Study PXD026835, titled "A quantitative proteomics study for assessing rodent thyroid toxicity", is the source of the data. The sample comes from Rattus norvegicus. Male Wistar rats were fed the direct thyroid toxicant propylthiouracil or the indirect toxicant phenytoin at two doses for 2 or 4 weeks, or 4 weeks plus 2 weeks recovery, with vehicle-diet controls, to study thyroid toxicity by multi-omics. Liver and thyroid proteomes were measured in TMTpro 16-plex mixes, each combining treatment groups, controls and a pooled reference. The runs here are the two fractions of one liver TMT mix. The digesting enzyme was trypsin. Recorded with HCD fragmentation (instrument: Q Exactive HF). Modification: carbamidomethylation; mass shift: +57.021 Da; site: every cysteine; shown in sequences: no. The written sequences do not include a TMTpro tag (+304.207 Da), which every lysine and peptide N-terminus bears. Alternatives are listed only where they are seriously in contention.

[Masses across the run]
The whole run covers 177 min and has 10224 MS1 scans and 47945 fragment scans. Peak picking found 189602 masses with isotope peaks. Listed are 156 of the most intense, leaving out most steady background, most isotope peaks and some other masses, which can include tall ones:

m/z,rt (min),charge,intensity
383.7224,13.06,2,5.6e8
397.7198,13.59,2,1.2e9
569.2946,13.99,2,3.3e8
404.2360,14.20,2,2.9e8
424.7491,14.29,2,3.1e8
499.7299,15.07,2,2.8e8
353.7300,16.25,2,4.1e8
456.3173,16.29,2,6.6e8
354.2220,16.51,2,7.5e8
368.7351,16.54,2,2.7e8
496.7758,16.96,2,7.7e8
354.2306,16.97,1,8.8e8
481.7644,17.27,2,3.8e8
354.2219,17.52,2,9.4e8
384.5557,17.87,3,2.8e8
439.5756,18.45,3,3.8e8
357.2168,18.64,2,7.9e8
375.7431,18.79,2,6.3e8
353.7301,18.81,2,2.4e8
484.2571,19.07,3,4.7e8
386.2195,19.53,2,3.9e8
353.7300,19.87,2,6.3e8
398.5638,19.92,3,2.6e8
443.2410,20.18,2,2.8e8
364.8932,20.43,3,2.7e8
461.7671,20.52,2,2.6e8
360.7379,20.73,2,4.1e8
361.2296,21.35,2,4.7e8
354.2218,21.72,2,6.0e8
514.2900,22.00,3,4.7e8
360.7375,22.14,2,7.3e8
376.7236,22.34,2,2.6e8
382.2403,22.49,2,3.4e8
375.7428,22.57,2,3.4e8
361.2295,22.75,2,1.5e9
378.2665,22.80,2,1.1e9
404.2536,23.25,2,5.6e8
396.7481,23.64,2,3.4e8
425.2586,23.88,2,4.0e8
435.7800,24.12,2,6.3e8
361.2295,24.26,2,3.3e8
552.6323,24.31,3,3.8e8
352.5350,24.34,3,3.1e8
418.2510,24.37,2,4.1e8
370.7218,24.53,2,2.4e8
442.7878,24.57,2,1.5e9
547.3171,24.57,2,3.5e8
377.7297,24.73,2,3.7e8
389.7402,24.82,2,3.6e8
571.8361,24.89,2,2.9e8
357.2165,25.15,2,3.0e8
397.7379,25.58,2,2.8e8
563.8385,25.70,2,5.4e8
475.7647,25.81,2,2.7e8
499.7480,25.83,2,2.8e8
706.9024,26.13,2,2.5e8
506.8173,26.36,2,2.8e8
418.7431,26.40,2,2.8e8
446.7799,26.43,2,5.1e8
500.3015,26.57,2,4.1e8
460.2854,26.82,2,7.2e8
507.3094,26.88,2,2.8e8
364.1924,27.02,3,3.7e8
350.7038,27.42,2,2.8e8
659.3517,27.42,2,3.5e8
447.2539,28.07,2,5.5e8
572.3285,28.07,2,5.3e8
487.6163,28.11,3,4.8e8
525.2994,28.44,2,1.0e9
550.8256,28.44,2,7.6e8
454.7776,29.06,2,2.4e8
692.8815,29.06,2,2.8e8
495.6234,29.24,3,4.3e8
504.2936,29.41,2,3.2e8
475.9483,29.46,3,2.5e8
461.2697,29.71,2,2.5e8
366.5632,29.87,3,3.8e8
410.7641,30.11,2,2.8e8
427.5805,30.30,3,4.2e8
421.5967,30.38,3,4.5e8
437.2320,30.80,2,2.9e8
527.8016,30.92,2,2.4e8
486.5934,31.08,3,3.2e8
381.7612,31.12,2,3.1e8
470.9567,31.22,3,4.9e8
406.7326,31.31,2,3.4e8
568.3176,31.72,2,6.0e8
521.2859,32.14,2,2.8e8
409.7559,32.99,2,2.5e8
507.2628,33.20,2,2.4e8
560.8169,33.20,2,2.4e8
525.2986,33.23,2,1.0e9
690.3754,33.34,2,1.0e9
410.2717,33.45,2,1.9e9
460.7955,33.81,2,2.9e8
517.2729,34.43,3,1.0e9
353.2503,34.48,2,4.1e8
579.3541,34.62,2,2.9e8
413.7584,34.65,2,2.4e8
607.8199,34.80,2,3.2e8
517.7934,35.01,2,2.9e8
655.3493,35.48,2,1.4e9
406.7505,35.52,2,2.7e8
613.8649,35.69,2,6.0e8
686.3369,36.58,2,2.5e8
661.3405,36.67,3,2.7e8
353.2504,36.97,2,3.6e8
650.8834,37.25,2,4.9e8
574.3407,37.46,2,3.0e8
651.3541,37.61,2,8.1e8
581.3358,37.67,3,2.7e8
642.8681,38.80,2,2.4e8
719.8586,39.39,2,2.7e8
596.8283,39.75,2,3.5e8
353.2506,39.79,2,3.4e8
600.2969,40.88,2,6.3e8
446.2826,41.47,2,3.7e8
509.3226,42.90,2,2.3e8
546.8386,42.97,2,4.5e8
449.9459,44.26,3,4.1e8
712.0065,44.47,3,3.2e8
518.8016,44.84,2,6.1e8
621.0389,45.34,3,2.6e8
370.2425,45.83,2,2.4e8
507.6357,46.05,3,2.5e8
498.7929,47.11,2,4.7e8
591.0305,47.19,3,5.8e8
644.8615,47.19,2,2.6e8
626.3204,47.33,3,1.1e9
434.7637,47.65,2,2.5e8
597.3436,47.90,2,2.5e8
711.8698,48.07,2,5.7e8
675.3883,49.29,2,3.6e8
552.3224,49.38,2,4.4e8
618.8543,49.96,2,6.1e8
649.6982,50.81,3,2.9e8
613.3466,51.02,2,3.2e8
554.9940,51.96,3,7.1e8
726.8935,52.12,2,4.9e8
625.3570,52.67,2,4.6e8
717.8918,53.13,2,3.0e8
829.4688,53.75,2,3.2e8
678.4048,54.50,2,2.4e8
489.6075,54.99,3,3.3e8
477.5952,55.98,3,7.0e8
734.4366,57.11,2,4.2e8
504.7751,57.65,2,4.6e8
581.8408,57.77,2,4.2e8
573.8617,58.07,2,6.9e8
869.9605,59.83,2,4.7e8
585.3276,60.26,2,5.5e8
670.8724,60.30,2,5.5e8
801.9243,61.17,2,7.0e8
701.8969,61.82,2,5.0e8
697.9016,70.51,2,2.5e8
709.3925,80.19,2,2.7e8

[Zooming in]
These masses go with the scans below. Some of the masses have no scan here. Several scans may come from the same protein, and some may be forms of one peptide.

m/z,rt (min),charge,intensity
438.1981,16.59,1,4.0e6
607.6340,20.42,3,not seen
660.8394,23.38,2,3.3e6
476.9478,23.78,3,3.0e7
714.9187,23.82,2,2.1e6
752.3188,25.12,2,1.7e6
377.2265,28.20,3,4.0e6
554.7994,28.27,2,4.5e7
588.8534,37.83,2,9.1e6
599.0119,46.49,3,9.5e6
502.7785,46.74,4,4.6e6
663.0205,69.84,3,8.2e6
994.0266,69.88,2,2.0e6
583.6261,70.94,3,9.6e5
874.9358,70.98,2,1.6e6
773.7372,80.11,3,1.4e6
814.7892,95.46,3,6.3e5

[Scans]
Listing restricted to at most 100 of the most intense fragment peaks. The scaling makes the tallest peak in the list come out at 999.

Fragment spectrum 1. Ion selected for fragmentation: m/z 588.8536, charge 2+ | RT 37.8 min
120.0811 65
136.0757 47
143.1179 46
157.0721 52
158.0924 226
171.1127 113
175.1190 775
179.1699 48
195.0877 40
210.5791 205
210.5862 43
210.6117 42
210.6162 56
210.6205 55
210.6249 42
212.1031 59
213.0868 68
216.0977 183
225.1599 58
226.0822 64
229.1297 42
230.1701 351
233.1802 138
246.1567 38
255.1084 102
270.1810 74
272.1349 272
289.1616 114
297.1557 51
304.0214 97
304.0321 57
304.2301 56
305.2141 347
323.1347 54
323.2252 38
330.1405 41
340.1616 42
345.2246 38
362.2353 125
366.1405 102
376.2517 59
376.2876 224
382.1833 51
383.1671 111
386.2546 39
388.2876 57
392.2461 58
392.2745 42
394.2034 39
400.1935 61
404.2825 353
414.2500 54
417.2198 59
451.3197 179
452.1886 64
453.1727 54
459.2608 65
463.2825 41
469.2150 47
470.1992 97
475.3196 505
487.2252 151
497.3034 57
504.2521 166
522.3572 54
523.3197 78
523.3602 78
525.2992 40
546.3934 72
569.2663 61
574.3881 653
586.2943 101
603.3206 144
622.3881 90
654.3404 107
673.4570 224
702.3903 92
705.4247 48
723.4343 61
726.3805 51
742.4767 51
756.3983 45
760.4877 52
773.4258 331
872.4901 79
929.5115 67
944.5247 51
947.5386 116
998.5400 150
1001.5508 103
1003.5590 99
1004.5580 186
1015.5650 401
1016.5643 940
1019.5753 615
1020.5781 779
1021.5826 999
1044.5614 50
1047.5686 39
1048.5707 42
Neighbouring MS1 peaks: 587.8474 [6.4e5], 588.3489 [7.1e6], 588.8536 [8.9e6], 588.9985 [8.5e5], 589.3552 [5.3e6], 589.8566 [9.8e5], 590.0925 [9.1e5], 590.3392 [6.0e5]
Ions assigned:
175.1190 y1
289.1616 y2
417.2198 y3
504.2521 y4
603.3206 y5
702.3903 y6
773.4258 y7
404.2825 b1
475.3196 b2
574.3881 b3
673.4570 b4
760.4877 b5
158.0924 y1-NH3
272.1349 y2-NH3
400.1935 y3-NH3
487.2252 y4-NH3
586.2943 y5-NH3
756.3983 y7-NH3
742.4767 b5-H2O
376.2876 a1
546.3934 a3
270.1810 int(AVV)
330.1405 int(SQN)
305.2141 cleaved tag
Candidate: VAVVSQNR
ID confidence: firm
Lower-ranked matches: none close

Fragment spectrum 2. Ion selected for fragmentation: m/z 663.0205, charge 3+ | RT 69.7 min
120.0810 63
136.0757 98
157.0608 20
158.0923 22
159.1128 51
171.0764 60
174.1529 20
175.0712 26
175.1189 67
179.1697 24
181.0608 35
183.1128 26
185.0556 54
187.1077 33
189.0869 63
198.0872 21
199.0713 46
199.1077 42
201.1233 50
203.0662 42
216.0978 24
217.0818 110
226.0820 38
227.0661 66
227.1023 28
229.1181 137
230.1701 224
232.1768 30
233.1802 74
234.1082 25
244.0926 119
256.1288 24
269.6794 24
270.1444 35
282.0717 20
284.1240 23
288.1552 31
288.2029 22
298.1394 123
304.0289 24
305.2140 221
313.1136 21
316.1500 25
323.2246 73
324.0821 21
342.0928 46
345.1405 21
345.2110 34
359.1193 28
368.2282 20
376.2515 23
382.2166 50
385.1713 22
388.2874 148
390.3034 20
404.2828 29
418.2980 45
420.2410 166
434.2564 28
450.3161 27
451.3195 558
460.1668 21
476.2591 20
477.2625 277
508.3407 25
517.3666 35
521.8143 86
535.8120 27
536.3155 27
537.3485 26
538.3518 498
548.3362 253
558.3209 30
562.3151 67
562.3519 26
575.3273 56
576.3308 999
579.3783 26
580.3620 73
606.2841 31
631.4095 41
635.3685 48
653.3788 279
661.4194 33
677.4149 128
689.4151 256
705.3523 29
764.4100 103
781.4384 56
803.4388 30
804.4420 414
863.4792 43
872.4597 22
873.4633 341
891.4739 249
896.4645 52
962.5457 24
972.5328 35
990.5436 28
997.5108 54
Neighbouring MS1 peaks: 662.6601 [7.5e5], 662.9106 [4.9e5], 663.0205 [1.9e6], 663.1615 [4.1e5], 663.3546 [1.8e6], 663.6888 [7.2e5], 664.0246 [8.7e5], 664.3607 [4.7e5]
Ions assigned:
451.3195 y1
538.3518 y2
269.6794 y2++
653.3788 y3
781.4384 y4
896.4645 y5
997.5108 y6
420.2410 b1
477.2625 b2
576.3308 b3
689.4151 b4
804.4420 b5
891.4739 b6
990.5436 b7
635.3685 y3-H2O
764.4100 y4-NH3
382.2166 y4-H2O++
558.3209 b3-H2O
873.4633 b6-H2O
972.5328 b7-H2O
548.3362 a3
661.4194 a4
863.4792 a6
962.5457 a7
159.1128 int(SV-CO)
175.0712 int(DS-CO)
183.1128 int(VT-H2O)
185.0556 int(DS-H2O)
187.1077 int(SV)
189.0869 int(TD-CO)
199.0713 int(TD-H2O)
201.1233 int(VT)
203.0662 int(DS)
216.0978 int(DQ-CO)
217.0818 int(TD)
229.1181 int(LD)
244.0926 int(DQ)
270.1444 int(SVT-H2O)
288.1552 int(SVT)
298.1394 int(LDS-H2O)
316.1500 int(LDS)
345.1405 int(TDQ)
359.1193 int(DQD)
460.1668 int(TDQD)
305.2140 cleaved tag
Candidate: DGVLDSVTDQDSK
ID confidence: firm
Lower-ranked matches: none close

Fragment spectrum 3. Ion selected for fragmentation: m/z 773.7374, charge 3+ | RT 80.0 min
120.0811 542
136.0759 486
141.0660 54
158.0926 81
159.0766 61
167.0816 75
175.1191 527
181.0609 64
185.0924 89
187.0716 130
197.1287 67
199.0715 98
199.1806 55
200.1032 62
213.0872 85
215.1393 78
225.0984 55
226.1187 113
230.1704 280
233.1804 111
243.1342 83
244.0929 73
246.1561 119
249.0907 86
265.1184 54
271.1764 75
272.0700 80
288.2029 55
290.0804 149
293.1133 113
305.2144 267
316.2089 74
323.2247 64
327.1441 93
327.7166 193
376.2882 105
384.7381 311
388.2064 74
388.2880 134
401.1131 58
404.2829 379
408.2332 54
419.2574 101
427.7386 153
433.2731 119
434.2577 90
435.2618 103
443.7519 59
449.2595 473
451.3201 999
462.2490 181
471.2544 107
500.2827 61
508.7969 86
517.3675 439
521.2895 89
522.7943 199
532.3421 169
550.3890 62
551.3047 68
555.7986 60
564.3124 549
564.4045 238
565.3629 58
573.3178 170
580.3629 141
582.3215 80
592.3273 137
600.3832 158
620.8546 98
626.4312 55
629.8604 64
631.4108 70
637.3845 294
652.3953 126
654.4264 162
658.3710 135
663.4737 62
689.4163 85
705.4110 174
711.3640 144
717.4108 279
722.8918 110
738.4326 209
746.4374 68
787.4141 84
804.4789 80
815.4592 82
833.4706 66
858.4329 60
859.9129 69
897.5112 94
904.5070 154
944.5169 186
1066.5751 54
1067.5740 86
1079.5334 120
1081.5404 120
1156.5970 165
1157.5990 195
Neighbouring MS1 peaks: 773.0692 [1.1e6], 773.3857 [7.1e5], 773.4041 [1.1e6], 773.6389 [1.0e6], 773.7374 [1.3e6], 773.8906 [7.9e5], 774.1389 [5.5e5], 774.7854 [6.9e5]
Ions assigned:
175.1191 y1
288.2029 y2
600.3832 y5
944.5169 y8
1156.5970 y10
419.2574 b1
582.3215 b2
711.3640 b3
858.4329 b4
158.0926 y1-NH3
271.1764 y2-NH3
564.3124 b2-H2O
120.0811 imm(F)
136.0759 imm(Y)
305.2144 cleaved tag
1157.5990 y10 iso1
Candidate: NYEFFRPDNTEAQLIR isolated at M+2
ID confidence: firm
Lower-ranked matches: none close

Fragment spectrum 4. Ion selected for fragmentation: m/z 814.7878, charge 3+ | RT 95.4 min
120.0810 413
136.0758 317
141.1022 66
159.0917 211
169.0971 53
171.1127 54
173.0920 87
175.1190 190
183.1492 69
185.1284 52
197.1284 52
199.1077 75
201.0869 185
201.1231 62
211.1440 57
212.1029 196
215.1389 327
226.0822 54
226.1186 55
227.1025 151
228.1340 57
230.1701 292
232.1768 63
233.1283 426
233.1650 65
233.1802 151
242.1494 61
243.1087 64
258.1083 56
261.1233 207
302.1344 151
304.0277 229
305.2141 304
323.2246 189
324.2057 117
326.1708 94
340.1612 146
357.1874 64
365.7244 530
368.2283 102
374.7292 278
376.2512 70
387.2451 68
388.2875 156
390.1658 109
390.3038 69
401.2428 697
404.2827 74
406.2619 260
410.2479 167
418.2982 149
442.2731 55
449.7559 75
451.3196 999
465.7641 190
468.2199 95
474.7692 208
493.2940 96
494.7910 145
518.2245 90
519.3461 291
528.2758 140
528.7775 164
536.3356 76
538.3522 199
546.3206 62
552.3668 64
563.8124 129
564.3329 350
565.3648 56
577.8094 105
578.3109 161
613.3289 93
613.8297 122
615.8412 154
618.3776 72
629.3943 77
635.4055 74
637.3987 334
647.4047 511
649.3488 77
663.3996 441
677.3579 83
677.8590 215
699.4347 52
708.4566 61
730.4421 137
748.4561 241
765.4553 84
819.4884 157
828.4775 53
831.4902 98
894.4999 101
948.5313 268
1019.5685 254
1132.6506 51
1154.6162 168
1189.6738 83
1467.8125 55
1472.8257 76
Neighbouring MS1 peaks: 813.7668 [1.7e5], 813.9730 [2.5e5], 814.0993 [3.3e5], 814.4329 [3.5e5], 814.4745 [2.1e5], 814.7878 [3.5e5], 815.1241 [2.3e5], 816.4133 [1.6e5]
Ions assigned:
451.3196 y1
637.3987 y2
765.4553 y3
894.4999 y4
1154.6162 y6
577.8094 y6++
406.2619 b1
519.3461 b2
647.4047 b3
748.4561 b4
819.4884 b5
948.5313 b6
1019.5685 b7
1132.6506 b8
1189.6738 b9
629.3943 b3-H2O
730.4421 b4-H2O
242.1494 int(ALG)
302.1344 int(TAE)
390.1658 int(PYE)
518.2245 int(PYEQ)
136.0758 imm(Y)
159.0917 imm(W)
305.2141 cleaved tag
Candidate: TIQTAEALGVPYEQWK
ID confidence: firm
Lower-ranked matches: none close

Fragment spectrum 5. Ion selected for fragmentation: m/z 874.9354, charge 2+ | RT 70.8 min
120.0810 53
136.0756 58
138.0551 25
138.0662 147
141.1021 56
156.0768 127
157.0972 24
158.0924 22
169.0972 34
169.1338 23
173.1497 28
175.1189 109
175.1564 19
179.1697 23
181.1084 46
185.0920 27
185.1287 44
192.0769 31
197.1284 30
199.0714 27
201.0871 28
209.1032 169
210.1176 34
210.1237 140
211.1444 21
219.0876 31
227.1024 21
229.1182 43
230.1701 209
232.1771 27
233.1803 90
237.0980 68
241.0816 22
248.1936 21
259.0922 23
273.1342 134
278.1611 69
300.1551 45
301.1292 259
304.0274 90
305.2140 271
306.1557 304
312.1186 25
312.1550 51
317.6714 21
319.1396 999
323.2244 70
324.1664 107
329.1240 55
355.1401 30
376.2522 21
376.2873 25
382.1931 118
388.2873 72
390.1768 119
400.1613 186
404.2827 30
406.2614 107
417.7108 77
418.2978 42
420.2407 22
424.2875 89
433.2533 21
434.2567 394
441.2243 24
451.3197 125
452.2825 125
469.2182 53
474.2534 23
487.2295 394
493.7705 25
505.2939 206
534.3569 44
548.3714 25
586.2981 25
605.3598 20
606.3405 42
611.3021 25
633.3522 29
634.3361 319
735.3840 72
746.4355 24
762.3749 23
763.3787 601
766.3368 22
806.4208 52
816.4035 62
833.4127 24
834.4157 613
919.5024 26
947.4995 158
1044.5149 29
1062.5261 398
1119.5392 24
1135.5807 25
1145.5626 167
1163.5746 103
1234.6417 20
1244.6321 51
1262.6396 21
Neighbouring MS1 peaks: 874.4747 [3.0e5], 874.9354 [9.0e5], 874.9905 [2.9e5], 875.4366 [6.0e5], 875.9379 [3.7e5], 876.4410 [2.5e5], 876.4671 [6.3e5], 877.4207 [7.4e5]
Ions assigned:
319.1396 y2
390.1768 y3
487.2295 y4
586.2981 y5
434.2567 b1
505.2939 b2
634.3361 b3
763.3787 b4
834.4157 b5
947.4995 b6
1062.5261 b7
1163.5746 b8
1262.6396 b9
301.1292 y2-H2O
469.2182 y4-H2O
816.4035 b5-H2O
1044.5149 b7-H2O
1145.5626 b8-H2O
1244.6321 b9-H2O
406.2614 a1
606.3405 a3
735.3840 a4
806.4208 a5
919.5024 a6
1135.5807 a8
1234.6417 a9
141.1021 int(PA-CO)
169.0972 int(PA)
169.1338 int(VP-CO)
181.1084 int(AH-CO)
185.1287 int(AL)
197.1284 int(VP)
201.0871 int(AE)
209.1032 int(AH)
229.1182 int(LD)
241.0816 int(EE-H2O)
259.0922 int(EE)
300.1551 int(ALD)
306.1557 int(PAH)
136.0756 imm(Y)
305.2140 cleaved tag
Candidate: EAEEALDTVPAHY
ID confidence: firm
Lower-ranked matches: none close

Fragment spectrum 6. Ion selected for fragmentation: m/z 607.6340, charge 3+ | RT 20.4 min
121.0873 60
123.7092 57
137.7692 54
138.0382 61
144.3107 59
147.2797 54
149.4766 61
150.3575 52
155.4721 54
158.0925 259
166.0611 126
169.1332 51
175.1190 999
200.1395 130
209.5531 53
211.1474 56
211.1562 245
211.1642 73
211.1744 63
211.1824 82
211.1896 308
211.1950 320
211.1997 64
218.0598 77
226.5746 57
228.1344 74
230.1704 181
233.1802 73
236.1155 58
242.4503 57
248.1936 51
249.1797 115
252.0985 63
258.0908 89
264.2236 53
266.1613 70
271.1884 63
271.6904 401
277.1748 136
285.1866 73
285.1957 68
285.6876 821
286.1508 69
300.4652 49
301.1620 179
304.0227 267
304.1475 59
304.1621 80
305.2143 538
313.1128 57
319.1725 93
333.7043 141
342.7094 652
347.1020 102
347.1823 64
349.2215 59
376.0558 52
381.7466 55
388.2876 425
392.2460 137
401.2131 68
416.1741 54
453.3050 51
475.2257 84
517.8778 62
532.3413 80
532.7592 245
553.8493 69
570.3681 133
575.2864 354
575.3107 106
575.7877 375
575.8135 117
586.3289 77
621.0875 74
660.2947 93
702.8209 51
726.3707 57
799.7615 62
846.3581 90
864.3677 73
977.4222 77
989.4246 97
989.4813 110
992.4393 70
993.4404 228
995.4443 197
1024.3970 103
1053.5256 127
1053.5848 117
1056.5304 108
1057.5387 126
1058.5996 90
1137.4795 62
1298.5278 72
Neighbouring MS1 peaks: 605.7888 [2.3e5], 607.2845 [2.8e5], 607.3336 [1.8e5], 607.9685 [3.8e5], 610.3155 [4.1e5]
Ions assigned: none made
Candidate: not identified

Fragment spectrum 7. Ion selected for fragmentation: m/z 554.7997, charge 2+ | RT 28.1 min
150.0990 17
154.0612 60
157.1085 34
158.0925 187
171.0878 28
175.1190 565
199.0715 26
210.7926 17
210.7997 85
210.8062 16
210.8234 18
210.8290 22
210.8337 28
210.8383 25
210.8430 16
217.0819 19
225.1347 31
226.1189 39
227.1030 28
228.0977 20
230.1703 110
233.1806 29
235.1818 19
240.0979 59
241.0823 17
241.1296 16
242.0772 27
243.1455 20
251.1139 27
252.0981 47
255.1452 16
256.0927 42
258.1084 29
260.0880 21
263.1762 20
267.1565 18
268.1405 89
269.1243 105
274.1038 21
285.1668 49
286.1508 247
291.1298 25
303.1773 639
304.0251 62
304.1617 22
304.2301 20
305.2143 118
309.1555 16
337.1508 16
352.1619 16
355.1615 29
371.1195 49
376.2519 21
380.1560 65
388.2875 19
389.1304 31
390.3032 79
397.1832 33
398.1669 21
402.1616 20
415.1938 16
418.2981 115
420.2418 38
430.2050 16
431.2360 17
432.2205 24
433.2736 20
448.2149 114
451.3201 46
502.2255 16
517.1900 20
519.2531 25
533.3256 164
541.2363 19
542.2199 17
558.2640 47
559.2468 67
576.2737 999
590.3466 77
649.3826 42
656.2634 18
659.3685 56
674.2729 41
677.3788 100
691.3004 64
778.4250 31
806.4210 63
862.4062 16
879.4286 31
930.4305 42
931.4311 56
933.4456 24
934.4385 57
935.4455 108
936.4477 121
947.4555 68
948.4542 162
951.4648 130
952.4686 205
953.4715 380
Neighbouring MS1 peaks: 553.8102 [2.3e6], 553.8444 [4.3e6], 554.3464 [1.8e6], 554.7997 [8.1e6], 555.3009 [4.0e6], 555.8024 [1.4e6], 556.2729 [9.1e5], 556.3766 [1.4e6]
Ions assigned:
175.1190 y1
303.1773 y2
432.2205 y3
519.2531 y4
576.2737 y5
691.3004 y6
418.2981 b1
533.3256 b2
590.3466 b3
677.3788 b4
806.4210 b5
157.1085 y1-H2O
158.0925 y1-NH3
285.1668 y2-H2O
286.1508 y2-NH3
415.1938 y3-NH3
502.2255 y4-NH3
558.2640 y5-H2O
559.2468 y5-NH3
674.2729 y6-NH3
337.1508 y6-H2O++
659.3685 b4-H2O
390.3032 a1
649.3826 a4
778.4250 a5
199.0715 int(SE-H2O)
217.0819 int(SE)
240.0979 int(EQ-H2O)
242.0772 int(DGS-H2O)
256.0927 int(GSE-H2O)
258.1084 int(EQ)
260.0880 int(DGS)
274.1038 int(GSE)
389.1304 int(DGSE)
402.1616 int(GSEQ)
305.2143 cleaved tag
Candidate: IDGSEQR
ID confidence: firm
Lower-ranked matches: none close

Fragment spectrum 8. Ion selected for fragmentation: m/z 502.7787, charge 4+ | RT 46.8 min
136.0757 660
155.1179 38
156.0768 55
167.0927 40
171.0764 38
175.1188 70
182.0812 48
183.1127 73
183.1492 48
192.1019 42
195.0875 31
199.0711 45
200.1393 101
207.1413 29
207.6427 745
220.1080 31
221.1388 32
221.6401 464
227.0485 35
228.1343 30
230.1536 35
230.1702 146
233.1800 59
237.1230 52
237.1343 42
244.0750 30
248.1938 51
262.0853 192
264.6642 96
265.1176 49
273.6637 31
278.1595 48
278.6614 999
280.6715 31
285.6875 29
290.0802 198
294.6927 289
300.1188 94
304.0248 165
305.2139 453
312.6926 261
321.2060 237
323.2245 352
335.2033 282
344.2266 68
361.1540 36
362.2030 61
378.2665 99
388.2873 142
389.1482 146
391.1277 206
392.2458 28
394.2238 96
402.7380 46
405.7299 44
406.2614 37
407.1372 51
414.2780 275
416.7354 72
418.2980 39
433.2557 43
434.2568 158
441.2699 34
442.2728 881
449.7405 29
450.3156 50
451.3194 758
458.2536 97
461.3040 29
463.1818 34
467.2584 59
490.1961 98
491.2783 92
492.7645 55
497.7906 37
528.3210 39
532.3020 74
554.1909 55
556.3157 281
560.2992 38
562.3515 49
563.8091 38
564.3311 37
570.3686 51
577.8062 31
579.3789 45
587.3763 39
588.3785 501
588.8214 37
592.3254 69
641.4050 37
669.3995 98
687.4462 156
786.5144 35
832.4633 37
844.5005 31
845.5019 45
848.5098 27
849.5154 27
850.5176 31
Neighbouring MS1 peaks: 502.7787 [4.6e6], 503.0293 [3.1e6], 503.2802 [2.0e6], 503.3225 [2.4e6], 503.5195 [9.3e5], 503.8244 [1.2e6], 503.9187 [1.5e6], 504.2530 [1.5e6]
Ions assigned:
451.3194 y1
588.3785 y2
294.6927 y2++
687.4462 y3
344.2266 y3++
786.5144 y4
588.8214 y7++
442.2728 b1
221.6401 b1++
556.3157 b2
278.6614 b2++
669.3995 b3
335.2033 b3++
832.4633 b4
416.7354 b4++
467.2584 b5++
570.3686 y2-H2O
458.2536 b5-H2O++
414.2780 a1
528.3210 a2
641.4050 a3
200.1393 int(NL-CO)
228.1343 int(NL)
237.1230 int(YT-CO)
237.1343 int(VH)
244.0750 int(TC-H2O)
262.0853 int(TC)
265.1176 int(YT)
290.0802 int(CE)
389.1482 int(CEV)
391.1277 int(TCE)
490.1961 int(TCEV)
554.1909 int(YTCE)
136.0757 imm(Y)
305.2139 cleaved tag
Candidate: HNLYTCEVVHK
ID confidence: firm
Lower-ranked matches: none close

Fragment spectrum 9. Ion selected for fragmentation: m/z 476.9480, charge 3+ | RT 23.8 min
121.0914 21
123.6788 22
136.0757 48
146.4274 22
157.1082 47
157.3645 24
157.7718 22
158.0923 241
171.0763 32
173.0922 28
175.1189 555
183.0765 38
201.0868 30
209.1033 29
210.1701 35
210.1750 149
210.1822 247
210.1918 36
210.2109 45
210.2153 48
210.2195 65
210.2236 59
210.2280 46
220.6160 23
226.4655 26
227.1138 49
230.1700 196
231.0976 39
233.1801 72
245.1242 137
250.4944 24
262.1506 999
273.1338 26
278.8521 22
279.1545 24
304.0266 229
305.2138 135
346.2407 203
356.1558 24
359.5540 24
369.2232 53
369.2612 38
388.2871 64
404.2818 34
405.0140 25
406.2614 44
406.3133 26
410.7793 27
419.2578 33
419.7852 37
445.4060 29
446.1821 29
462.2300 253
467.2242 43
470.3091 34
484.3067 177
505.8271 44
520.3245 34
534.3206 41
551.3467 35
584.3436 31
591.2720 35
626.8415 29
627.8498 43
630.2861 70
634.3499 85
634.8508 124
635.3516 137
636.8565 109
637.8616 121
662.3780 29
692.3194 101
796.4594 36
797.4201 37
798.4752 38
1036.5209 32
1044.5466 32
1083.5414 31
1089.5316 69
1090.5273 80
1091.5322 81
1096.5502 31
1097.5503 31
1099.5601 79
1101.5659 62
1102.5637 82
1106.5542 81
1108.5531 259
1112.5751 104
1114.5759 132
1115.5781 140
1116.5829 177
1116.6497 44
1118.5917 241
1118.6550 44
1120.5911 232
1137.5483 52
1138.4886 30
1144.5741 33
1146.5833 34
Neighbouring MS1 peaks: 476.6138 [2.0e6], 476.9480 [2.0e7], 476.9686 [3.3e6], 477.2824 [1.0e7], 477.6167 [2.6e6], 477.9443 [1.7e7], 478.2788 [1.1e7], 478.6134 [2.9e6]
Ions assigned:
175.1189 y1
262.1506 y2
462.2300 y4
591.2720 y5
692.3194 y6
369.2612 b1++
419.7852 b2++
484.3067 b3++
584.3436 b5++
157.1082 y1-H2O
158.0923 y1-NH3
245.1242 y2-NH3
410.7793 b2-H2O++
305.2138 cleaved tag
Candidate: KTEAESR
ID confidence: good
Lower-ranked matches: none close

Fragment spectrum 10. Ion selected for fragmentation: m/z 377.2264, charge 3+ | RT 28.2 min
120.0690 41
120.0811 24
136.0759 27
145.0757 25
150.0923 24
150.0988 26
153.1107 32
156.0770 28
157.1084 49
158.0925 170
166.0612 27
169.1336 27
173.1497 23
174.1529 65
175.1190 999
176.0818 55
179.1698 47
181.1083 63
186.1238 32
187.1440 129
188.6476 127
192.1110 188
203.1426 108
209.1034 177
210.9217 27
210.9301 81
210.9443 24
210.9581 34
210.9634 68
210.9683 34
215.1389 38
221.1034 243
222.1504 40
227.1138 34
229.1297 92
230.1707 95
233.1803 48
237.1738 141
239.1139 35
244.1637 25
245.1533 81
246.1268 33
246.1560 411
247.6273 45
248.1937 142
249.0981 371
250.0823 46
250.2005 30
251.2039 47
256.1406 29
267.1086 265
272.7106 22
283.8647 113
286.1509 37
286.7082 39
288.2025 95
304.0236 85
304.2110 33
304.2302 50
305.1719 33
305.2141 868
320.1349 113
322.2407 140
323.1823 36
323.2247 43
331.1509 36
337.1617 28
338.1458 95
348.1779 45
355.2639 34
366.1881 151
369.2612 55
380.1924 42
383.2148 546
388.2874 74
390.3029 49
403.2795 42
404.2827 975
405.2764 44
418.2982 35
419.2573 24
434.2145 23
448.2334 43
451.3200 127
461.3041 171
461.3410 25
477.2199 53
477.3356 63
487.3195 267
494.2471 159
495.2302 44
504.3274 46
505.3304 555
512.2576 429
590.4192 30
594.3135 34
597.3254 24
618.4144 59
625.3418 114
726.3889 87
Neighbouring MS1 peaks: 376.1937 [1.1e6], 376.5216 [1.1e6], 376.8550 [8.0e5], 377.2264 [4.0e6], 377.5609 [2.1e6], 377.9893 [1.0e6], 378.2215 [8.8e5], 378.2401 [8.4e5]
Ions assigned:
175.1190 y1
246.1560 y2
383.2148 y3
192.1110 y3++
512.2576 y4
625.3418 y5
726.3889 y6
404.2827 b1
505.3304 b2
618.4144 b3
157.1084 y1-H2O
158.0925 y1-NH3
229.1297 y2-NH3
366.1881 y3-NH3
494.2471 y4-H2O
495.2302 y4-NH3
247.6273 y4-H2O++
487.3195 b2-H2O
477.3356 a2
590.4192 a3
181.1083 int(HA-CO)
187.1440 int(TI-CO)
209.1034 int(HA)
215.1389 int(TI)
239.1139 int(EH-CO)
249.0981 int(EH-H2O)
267.1086 int(EH)
320.1349 int(EHA-H2O)
338.1458 int(EHA)
380.1924 int(IEH)
305.2141 cleaved tag
Candidate: VTIEHAR
ID confidence: firm
Lower-ranked matches: none close

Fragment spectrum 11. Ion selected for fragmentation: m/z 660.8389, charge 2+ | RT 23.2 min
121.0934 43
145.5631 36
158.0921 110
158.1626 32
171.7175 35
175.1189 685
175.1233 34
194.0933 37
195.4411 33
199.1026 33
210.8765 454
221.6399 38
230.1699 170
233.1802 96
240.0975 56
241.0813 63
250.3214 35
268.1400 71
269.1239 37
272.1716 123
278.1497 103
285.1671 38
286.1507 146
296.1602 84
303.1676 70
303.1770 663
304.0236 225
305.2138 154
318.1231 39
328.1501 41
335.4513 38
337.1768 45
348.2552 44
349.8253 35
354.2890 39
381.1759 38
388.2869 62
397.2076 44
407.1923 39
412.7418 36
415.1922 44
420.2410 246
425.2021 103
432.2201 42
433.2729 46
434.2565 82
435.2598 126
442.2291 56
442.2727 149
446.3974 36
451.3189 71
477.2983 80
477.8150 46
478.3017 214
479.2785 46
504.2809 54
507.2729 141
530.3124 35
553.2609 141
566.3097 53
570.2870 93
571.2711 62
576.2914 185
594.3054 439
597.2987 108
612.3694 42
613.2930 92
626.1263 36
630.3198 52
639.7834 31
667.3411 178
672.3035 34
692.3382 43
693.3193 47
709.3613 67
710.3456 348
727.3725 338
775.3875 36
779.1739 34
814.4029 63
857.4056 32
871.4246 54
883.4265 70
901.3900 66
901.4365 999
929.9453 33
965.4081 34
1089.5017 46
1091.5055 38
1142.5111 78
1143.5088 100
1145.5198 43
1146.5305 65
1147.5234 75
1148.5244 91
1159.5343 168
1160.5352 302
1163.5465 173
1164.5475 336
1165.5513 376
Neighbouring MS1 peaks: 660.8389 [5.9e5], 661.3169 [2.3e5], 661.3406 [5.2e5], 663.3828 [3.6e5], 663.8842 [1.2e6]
Ions assigned:
175.1189 y1
303.1770 y2
432.2201 y3
630.3198 y5
727.3725 y6
814.4029 y7
901.4365 y8
420.2410 b1
507.2729 b2
594.3054 b3
158.0921 y1-NH3
285.1671 y2-H2O
286.1507 y2-NH3
415.1922 y3-NH3
613.2930 y5-NH3
709.3613 y6-H2O
710.3456 y6-NH3
883.4265 y8-H2O
576.2914 b3-H2O
479.2785 a2
566.3097 a3
278.1497 int(PPT-H2O)
296.1602 int(PPT)
328.1501 int(PTE)
425.2021 int(PPTE)
553.2609 int(PPTEQ)
305.2138 cleaved tag
Candidate: DSSPPTEQR
ID confidence: firm
Lower-ranked matches: none close

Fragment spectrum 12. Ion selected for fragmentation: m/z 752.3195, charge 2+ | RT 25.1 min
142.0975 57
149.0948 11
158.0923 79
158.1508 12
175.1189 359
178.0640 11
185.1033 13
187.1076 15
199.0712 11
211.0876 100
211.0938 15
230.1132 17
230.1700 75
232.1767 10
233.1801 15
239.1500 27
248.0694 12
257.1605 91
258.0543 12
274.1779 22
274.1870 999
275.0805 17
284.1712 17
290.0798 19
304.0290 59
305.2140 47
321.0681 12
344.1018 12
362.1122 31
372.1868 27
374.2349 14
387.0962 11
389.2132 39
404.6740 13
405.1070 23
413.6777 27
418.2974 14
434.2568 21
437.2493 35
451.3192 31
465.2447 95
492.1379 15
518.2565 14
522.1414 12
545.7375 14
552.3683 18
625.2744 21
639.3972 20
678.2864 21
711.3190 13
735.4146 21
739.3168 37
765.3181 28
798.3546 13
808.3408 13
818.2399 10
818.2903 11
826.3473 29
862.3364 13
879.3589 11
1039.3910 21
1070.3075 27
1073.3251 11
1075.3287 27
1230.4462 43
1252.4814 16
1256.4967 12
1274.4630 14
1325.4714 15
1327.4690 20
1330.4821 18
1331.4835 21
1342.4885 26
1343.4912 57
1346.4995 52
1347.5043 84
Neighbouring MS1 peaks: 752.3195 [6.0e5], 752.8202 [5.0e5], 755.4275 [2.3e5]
Ions assigned:
175.1189 y1
274.1870 y2
389.2132 y3
518.2565 y4
678.2864 y5
765.3181 y6
879.3589 y7
1039.3910 y8
465.2447 b1
625.2744 b2
739.3168 b3
826.3473 b4
1230.4462 b7
158.0923 y1-NH3
257.1605 y2-NH3
372.1868 y3-NH3
862.3364 y7-NH3
808.3408 b4-H2O
437.2493 a1
711.3190 a3
798.3546 a4
248.0694 int(SC)
275.0805 int(CN)
290.0798 int(CE)
344.1018 int(CNS-H2O)
362.1122 int(CNS)
387.0962 int(CED-H2O)
405.1070 int(CED)
492.1379 int(SCED)
522.1414 int(CNSC)
305.2140 cleaved tag
Candidate: CCNSCEDVR
ID confidence: firm
Lower-ranked matches: none close

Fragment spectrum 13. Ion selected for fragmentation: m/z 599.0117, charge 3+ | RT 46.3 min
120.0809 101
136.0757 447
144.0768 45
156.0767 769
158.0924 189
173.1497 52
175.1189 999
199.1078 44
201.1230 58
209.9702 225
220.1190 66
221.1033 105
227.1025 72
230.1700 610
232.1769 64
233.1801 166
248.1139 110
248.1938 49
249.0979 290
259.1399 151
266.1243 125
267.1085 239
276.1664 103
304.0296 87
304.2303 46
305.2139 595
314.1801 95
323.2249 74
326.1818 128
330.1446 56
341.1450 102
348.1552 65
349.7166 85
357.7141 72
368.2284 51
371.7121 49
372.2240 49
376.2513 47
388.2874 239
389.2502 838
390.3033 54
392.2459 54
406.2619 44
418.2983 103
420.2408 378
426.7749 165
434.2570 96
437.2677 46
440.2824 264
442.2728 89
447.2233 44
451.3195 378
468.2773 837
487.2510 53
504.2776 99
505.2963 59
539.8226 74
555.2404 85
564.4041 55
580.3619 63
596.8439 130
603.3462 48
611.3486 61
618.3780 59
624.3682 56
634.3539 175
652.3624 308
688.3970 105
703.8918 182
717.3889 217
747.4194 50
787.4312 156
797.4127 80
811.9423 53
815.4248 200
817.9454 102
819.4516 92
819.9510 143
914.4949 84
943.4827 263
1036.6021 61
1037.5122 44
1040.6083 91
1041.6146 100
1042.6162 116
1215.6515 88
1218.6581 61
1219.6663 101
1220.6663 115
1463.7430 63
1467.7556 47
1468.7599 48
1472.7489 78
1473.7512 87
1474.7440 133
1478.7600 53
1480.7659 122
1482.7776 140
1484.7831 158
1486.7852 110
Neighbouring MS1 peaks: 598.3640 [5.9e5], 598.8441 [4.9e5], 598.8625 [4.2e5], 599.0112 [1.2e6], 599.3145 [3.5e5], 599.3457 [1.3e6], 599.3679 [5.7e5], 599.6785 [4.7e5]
Ions assigned:
175.1189 y1
276.1664 y2
389.2502 y3
504.2776 y4
603.3462 y5
717.3889 y6
943.4827 y8
688.3970 y9++
420.2408 b1
426.7749 b2++
539.8226 b4++
596.8439 b5++
703.8918 b7++
158.0924 y1-NH3
259.1399 y2-NH3
372.2240 y3-NH3
487.2510 y4-NH3
392.2459 a1
341.1450 int(PEN)
555.2404 int(PENVD)
305.2139 cleaved tag
Candidate: DKPENVDITR
ID confidence: firm
Lower-ranked matches: none close

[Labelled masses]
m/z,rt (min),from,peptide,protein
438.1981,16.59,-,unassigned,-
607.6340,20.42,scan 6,unassigned,-
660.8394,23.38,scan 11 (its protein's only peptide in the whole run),DSSPPTEQR,Nudt5 (rests on one peptide)
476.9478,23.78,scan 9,KTEAESR,Acat2
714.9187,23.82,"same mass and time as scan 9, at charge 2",KTEAESR,Acat2
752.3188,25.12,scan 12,CCNSCEDVR,Ergic3
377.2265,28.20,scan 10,VTIEHAR,Srsf5
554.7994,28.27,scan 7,IDGSEQR,"Ig kappa chain C region, A allele (P01836)"
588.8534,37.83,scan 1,VAVVSQNR,Acat2
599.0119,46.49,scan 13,DKPENVDITR,Pfkfb1
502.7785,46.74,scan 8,HNLYTCEVVHK,"Ig kappa chain C region, A allele (P01836)"
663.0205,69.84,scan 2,DGVLDSVTDQDSK,"Ig kappa chain C region, A allele (P01836)"
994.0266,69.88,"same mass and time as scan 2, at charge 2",DGVLDSVTDQDSK,"Ig kappa chain C region, A allele (P01836)"
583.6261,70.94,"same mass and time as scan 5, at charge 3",EAEEALDTVPAHY,Pfkfb1
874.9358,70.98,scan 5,EAEEALDTVPAHY,Pfkfb1
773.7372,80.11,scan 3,NYEFFRPDNTEAQLIR isolated at M+2,Pfkfb1
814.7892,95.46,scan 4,TIQTAEALGVPYEQWK,Pfkfb1

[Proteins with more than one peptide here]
- Scans 1 and 9: 2 peptides of Acetyl-CoA acetyltransferase, cytosolic (Acat2, Q5XI22). These scans cover residues 181-188 and 266-272 of its 397 residues.
- Scans 2, 7 and 8: 3 peptides of Ig kappa chain C region, A allele (P01836). These scans cover residues 42-61 and 81-91 of its 106 residues.
- Scans 3, 4, 5 and 13: 4 peptides of 6-phosphofructo-2-kinase/fructose-2,6-bisphosphatase 1 (Pfkfb1, P07953). These scans cover residues 90-105, 309-324 and 449-471 of its 471 residues.